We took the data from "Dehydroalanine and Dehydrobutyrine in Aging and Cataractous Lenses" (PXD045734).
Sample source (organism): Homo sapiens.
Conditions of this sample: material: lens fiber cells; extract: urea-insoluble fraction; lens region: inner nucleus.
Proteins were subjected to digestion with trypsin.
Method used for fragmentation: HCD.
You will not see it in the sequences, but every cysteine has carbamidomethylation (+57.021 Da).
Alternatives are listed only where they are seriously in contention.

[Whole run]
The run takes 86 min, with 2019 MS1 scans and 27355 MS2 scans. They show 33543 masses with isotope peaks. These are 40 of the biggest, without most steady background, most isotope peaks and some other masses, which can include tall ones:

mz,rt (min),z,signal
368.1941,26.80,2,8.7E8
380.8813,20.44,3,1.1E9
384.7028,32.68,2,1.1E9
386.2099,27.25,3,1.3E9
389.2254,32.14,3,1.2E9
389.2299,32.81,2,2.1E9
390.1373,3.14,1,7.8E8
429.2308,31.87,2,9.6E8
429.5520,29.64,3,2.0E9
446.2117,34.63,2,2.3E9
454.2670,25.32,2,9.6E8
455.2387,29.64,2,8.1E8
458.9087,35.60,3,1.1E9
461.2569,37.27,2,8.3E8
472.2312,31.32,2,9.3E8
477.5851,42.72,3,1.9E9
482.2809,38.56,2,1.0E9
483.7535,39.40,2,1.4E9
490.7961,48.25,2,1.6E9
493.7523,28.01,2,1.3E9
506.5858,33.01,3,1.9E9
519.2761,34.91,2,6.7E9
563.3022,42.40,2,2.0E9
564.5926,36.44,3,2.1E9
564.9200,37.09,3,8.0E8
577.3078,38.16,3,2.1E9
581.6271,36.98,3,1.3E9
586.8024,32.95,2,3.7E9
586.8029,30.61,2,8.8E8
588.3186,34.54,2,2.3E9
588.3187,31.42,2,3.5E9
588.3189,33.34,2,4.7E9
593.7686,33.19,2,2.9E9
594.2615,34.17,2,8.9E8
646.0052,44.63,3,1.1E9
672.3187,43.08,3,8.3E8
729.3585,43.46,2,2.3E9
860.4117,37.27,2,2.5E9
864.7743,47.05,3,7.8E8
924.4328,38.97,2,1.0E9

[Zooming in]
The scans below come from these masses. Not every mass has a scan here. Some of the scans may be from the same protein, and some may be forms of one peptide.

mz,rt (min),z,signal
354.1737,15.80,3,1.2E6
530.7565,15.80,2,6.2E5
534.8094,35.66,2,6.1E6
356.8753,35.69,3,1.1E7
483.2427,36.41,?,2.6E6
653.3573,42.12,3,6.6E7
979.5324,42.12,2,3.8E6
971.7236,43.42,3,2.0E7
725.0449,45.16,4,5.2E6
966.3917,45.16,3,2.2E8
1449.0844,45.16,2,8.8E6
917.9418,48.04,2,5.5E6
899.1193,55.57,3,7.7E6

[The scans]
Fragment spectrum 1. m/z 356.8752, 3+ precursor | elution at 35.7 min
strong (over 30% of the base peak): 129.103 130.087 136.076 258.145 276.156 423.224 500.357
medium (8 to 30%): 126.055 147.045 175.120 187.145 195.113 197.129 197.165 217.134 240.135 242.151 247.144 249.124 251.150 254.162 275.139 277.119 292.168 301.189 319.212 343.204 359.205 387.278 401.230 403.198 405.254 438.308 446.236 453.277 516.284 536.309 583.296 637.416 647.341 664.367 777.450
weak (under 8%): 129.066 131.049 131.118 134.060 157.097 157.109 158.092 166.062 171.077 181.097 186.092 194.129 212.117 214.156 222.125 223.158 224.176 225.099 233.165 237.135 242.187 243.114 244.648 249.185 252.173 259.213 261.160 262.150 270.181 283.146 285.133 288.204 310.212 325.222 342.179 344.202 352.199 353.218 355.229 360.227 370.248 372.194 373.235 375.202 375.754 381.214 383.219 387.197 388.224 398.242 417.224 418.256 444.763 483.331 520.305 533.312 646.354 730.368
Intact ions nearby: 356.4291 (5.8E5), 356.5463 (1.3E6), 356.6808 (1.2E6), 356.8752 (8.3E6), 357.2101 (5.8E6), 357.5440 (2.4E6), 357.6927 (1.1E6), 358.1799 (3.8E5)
Peaks accounted for:
129.103  y1-H2O
130.087  y1-NH3
136.076  Imm-Y
212.117  y3(2+)
258.145  y2-H2O
275.139  b2-NH3
276.156  y2
292.168  b2
370.248  internal KIQ
388.224  b3-NH3
405.254  b3
423.224  y3
444.763  y7-NH3(2+)
453.277  y7(2+)
483.331  internal KIQI
516.284  b4-NH3
533.312  b4
536.309  y4
646.354  y5-H2O
647.341  y5-NH3
664.367  y5
777.450  y6
Peptide call: YKIQIFEK (99%)

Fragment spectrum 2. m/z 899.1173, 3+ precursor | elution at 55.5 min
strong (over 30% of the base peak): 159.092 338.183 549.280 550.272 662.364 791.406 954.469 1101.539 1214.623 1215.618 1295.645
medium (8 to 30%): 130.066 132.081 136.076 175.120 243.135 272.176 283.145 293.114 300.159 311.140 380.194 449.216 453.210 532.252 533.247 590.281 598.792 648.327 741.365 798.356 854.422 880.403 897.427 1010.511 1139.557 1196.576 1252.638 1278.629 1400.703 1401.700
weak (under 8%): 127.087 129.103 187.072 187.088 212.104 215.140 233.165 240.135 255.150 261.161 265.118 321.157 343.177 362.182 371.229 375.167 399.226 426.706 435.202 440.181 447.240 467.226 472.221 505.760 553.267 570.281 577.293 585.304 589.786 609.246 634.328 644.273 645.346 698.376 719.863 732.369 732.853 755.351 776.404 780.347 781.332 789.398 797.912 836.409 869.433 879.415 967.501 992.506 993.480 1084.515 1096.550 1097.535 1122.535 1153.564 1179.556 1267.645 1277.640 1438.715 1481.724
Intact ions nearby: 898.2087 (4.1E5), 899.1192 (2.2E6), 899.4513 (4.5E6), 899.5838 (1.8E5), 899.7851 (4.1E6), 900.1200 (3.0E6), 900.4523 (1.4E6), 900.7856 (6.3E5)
Peaks accounted for:
136.076  Imm-Y
159.092  Imm-W
175.120  y1
187.072  internal EG
212.104  internal PN
215.140  a2
233.165  internal IF-CO
243.135  b2
261.161  internal IF
265.118  internal YE-CO
283.145  internal FY-CO
293.114  internal YE
300.159  internal LEG
311.140  internal FY
321.157  y2-NH3
338.183  y2
343.177  internal GVW
362.182  b3-H2O
375.167  internal PNY
380.194  b3
399.226  internal VLEG
435.202  y3-NH3
440.181  internal FYE
447.240  internal WIF
449.216  b7(2+)
467.226  b4
472.221  internal EGVW
505.760  b8(2+)
532.252  y4-NH3
549.280  y4
553.267  internal IFYE
570.281  b9(2+)
589.786  b10-H2O(2+)
590.281  b10-NH3(2+)
598.792  b10(2+)
609.246  b5-H2O
648.327  b11(2+)
662.364  y5
732.853  b12-NH3(2+)
741.365  b12(2+)
780.347  b6-H2O
781.332  b6-NH3
789.398  b13-NH3(2+)
791.406  y6
797.912  b13(2+)
798.356  b6
869.433  a7
879.415  b7-H2O
880.403  b7-NH3
897.427  b7
954.469  y7
992.506  b8-H2O
993.480  b8-NH3
1010.511  b8
1084.515  y8-NH3
1101.539  y8
1122.535  b9-NH3
1139.557  b9
1179.556  b10-NH3
1196.576  b10
1214.623  y9
1215.618  y9 13C
1267.645  a11
1277.640  b11-H2O
1278.629  b11-NH3
1295.645  b11
1400.703  y10
1401.700  y10 13C
1481.724  b12
Peptide call: EIHSCK(carb)VLEGVWIFYELPNYR (90%)

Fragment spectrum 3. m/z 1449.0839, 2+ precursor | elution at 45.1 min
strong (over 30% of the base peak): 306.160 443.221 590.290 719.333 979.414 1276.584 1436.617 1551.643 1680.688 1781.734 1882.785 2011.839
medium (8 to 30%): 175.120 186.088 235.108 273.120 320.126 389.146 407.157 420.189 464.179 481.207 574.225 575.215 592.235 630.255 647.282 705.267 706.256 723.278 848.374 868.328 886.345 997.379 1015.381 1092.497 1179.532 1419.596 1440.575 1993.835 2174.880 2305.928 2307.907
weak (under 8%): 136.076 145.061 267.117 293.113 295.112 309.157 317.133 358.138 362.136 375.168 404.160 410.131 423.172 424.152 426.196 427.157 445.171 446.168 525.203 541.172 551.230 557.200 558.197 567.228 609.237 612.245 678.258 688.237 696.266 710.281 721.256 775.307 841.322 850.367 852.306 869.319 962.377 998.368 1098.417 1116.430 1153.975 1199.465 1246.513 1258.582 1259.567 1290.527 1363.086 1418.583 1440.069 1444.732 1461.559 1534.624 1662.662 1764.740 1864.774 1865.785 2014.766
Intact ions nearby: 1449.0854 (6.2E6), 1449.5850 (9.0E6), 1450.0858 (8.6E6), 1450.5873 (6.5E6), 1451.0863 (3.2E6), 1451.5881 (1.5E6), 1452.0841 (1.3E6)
Peaks accounted for:
136.076  Imm-Y
145.061  a2
175.120  y1
186.088  internal GQ
235.108  internal FS
267.117  internal MY-CO
273.120  internal SGQ
293.113  internal YE
295.112  internal MY
306.160  y2
320.126  b3
389.146  b4-H2O
404.160  internal SGQM
407.157  b4
420.189  internal FSGQ
423.172  internal QMY
424.152  internal MYE
426.196  y3-NH3
443.221  y3
446.168  b5-H2O
464.179  b5
525.203  internal MYET
574.225  b6-H2O
575.215  b6-NH3
590.290  y4
592.235  b6
705.267  b7-H2O
706.256  b7-NH3
719.333  y5
723.278  b7
848.374  y6
868.328  b8-H2O
869.319  b8-NH3
886.345  b8
979.414  y7
997.379  b9-H2O
998.368  b9-NH3
1015.381  b9
1092.497  y8
1098.417  b10-H2O
1116.430  b10
1179.532  y9
1199.465  b11-H2O
1258.582  y10-H2O
1259.567  y10-NH3
1276.584  y10
1419.596  y11-NH3
1436.617  y11
1440.069  precursor-H2O(2+)
1440.575  precursor-NH3(2+)
1461.559  b13
1534.624  y12-NH3
1551.643  y12
1662.662  y13-H2O
1680.688  y13
1781.734  y14
1864.774  y15-H2O
1865.785  y15-H2O 13C
1882.785  y15
2011.839  y16
2174.880  y17
2305.928  y18
Peptide call: GDFSGQMYETTEDCPSIMEQ(deam)FHMR (99%)

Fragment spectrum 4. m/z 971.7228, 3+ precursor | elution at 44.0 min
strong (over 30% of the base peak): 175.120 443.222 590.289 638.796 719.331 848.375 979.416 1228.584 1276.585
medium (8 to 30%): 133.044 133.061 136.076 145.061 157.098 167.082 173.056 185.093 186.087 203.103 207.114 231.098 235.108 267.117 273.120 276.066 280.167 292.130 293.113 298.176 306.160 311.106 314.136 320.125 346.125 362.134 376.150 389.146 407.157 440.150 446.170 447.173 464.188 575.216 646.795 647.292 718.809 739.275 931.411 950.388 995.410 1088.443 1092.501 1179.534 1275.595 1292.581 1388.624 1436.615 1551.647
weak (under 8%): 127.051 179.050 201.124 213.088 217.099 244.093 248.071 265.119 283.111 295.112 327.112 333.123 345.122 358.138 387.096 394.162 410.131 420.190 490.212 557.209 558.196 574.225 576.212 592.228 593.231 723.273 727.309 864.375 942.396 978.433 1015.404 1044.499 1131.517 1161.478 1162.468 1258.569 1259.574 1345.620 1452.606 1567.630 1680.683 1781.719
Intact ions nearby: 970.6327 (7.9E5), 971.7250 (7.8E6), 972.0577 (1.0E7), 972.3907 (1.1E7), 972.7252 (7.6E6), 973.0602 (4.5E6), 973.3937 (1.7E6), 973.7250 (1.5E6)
Compared with scan 3, the neutral mass is about 15.99 Da heavier. Recurring here: that scan's y6, y7, y8, y9, y10, y11, y12 and y13. Shifted by that mass: that scan's b7 to 739.275.
Peaks accounted for:
133.044  Imm-C(cam)
136.076  Imm-Y
145.061  a2
157.098  internal PS-CO
167.082  internal PS-H2O
173.056  b2
175.120  y1
185.093  internal PS
186.087  internal GQ
201.124  internal SI
203.103  internal TT
207.114  internal FS-CO
213.088  internal ET-H2O
217.099  internal FS-H2O
231.098  internal ET
235.108  internal FS
248.071  internal DC-CO
265.119  internal YE-CO
273.120  internal SGQ
276.066  internal DC
280.167  internal PSI-H2O
283.111  internal M(ox)Y-CO
292.130  a3
293.113  internal YE
298.176  internal PSI
306.160  y2
311.106  internal M(ox)Y
320.125  b3
327.112  internal CPS-H2O
333.123  internal GQM(ox)
345.122  internal CPS
346.125  internal TED
376.150  internal YET-H2O
389.146  b4-H2O
394.162  internal YET
407.157  b4
420.190  internal FSGQ
440.150  internal M(ox)YE
443.222  y3
446.170  b5-H2O
447.173  internal TTED
490.212  y7(2+)
574.225  b6-H2O
575.216  b6-NH3
590.289  y4
638.796  y10(2+)
718.809  y11(2+)
719.331  y5
739.275  b7
848.375  y6
950.388  precursor-CH4SO(3+)
979.416  y7
1092.501  y8
1179.534  y9
1258.569  y10-H2O
1259.574  y10-H2O 13C
1276.585  y10
1436.615  y11
1551.647  y12
1680.683  y13
Peptide call: GDFSGQM(ox)YETTEDCPSIMEQ(deam)FHMR (99%)

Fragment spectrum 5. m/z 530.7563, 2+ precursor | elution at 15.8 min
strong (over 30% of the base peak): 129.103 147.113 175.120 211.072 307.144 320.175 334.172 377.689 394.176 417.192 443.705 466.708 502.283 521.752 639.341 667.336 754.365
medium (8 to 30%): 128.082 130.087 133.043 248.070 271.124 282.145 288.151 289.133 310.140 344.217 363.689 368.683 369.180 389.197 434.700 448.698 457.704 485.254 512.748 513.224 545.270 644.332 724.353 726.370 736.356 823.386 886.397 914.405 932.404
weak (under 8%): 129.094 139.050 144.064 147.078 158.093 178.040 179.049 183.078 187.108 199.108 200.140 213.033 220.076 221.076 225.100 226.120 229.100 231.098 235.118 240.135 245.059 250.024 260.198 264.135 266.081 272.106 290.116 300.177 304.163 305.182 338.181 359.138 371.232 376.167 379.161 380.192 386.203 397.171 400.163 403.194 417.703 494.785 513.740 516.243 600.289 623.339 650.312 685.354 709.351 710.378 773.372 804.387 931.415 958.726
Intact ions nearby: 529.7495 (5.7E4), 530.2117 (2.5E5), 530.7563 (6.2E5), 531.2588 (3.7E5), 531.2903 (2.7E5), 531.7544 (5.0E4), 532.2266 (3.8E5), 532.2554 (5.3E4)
Peaks accounted for:
129.103  y1-H2O
130.087  y1-NH3
133.043  Imm-C(cam)
147.113  y1
220.076  internal SC-CO
225.100  internal HS
248.070  internal SC
271.124  b2-NH3
288.151  b2
289.133  y2-H2O
290.116  y2-NH3
307.144  y2
320.175  internal IHS-H2O
334.172  b5(2+)
338.181  internal IHS
368.683  b6-H2O(2+)
376.167  y3-H2O
377.689  b6(2+)
380.192  internal EIH
389.197  a3
394.176  y3
400.163  b3-NH3
417.192  b3
448.698  b7-H2O(2+)
457.704  b7(2+)
513.224  y4-H2O
521.752  precursor-H2O(2+)
639.341  a5
650.312  b5-NH3
667.336  b5
726.370  a6
736.356  b6-H2O
754.365  b6
914.405  b7
Peptide call: MREIHSCK (95%)

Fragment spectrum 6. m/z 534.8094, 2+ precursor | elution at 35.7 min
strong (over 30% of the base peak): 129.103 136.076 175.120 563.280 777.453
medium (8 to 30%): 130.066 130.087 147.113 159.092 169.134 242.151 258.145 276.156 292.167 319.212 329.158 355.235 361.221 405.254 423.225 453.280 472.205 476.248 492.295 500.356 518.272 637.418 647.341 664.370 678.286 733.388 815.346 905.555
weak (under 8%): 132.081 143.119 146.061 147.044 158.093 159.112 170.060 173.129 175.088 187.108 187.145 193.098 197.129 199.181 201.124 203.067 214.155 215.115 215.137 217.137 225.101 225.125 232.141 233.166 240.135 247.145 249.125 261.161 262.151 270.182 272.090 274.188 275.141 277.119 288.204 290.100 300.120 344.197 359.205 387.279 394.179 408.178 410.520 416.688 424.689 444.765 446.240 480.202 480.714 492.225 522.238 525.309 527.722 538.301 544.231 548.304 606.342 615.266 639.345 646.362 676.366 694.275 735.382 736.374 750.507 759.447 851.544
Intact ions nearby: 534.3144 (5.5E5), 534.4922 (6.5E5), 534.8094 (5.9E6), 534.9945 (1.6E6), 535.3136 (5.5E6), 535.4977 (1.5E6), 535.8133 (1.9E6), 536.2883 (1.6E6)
Same neutral mass as scan 1, at another charge and at about the same time. The peaks in common include that scan's b2, b3, y2, y3, y5, y6 and y7(2+).
Peaks accounted for:
129.103  y1-H2O
130.087  y1-NH3
136.076  Imm-Y
147.113  y1
258.145  y2-H2O
275.141  b2-NH3
276.156  y2
292.167  b2
355.235  internal IQI
405.254  b3
423.225  y3
444.765  y7-NH3(2+)
453.280  y7(2+)
646.362  y5-H2O
647.341  y5-NH3
664.370  y5
759.447  y6-H2O
777.453  y6
905.555  y7
Peptide call: YKIQIFEK (99%)

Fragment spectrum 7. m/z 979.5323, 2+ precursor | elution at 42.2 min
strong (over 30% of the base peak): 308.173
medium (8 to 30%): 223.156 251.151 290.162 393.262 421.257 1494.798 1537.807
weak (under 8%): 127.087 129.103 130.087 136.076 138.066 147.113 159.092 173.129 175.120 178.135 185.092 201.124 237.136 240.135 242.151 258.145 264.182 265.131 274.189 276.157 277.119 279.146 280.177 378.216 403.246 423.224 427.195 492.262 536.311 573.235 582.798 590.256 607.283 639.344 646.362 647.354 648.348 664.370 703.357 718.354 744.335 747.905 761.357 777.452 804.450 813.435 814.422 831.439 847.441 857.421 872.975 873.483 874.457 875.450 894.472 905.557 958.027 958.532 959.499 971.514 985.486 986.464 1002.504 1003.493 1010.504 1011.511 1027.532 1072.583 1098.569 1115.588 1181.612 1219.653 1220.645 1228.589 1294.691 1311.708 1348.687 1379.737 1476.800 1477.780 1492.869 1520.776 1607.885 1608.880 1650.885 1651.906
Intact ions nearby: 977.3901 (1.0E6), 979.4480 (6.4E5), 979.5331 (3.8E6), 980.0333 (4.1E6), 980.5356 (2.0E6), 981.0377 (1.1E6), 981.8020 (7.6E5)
Against scan 6, this peptide measures about 889.45 Da heavier. Recurring here: scan 6's y1, y2, y3, y5 and y6. Shifted by that mass: that scan's b2 to 1181.612 (b11 here), b3 to 1294.691 (b12 here).
Peaks accounted for:
129.103  y1-H2O
130.087  y1-NH3
136.076  Imm-Y
147.113  y1
185.092  internal PS
223.156  internal HL-CO
237.136  internal VH
242.151  internal IQ
251.151  internal HL
258.145  y2-H2O
276.157  y2
277.119  internal FE
280.177  a3
290.162  b3-H2O
308.173  b3
393.262  a4
403.246  b4-H2O
421.257  b4
423.224  y3
427.195  internal PSGGQ
536.311  y4
582.798  b11-NH3(2+)
590.256  internal PSGGQY
639.344  b12-NH3(2+)
646.362  y5-H2O
664.370  y5
703.357  b13-NH3(2+)
777.452  y6
847.441  b9
894.472  y15(2+)
1010.504  b10
1011.511  b10 13C
1181.612  b11
1294.691  b12
1520.776  y13-NH3
1537.807  y13
1650.885  y14
Peptide call: AVHLPSGGQYK(carb)IQIFEK (90%)

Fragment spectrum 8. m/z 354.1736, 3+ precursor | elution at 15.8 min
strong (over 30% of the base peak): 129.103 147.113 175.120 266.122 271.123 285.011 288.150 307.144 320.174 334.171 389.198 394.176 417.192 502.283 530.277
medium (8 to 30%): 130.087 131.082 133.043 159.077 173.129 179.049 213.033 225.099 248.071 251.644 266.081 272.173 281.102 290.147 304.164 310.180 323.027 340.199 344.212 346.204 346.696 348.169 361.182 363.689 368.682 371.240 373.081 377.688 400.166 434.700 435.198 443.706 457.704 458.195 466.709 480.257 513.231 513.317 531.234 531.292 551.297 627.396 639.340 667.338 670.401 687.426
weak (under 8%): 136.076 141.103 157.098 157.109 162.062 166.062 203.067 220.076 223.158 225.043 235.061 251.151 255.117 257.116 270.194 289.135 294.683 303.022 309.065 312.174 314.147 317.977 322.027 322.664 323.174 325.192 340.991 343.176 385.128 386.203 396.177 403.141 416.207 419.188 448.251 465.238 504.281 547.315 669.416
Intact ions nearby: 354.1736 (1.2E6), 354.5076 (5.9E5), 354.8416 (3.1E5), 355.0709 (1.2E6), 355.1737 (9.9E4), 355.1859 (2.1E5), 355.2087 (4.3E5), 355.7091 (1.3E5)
Same neutral mass as scan 5, at another charge and at about the same time. The peaks in common include that scan's b3, b5, b5(2+), b6(2+), b7(2+), y1, y2 and y3.
Peaks accounted for:
129.103  y1-H2O
130.087  y1-NH3
133.043  Imm-C(cam)
147.113  y1
220.076  internal SC-CO
223.158  internal IH-CO
225.099  internal HS
248.071  internal SC
251.151  internal IH
257.116  y4-H2O(2+)
266.122  y4(2+)
271.123  b2-NH3
288.150  b2
289.135  y2-H2O
307.144  y2
314.147  y5-NH3(2+)
322.664  y5(2+)
334.171  b5(2+)
348.169  precursor-H2O(3+)
368.682  b6-H2O(2+)
377.688  b6(2+)
385.128  internal HSC
389.198  a3
394.176  y3
400.166  b3-NH3
417.192  b3
457.704  b7(2+)
465.238  y7(2+)
502.283  a4
530.277  b4
531.234  y4
639.340  a5
667.338  b5
Peptide call: MREIHSCK (99%)

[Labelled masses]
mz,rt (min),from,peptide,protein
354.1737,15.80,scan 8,MREIHSCK,CRYGS
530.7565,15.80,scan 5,MREIHSCK,CRYGS
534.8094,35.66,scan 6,YKIQIFEK,CRYGS
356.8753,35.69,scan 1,YKIQIFEK,CRYGS
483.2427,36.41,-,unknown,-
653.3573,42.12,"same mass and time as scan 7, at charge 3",AVHLPSGGQYK(carb)IQIFEK,CRYGS
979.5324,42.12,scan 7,AVHLPSGGQYK(carb)IQIFEK,CRYGS
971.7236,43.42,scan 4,GDFSGQM(ox)YETTEDCPSIMEQ(deam)FHMR,CRYGS
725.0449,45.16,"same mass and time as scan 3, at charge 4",GDFSGQMYETTEDCPSIMEQ(deam)FHMR,CRYGS
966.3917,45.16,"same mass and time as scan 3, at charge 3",GDFSGQMYETTEDCPSIMEQ(deam)FHMR,CRYGS
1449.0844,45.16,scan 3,GDFSGQMYETTEDCPSIMEQ(deam)FHMR,CRYGS
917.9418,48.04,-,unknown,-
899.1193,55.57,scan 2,EIHSCK(carb)VLEGVWIFYELPNYR,CRYGS

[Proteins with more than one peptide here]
- Scans 1, 2, 3, 4, 5, 6, 7 and 8: 5 peptides of Gamma-crystallin S (CRYGS, P22914). These scans cover residues 85-146 of its 178 residues.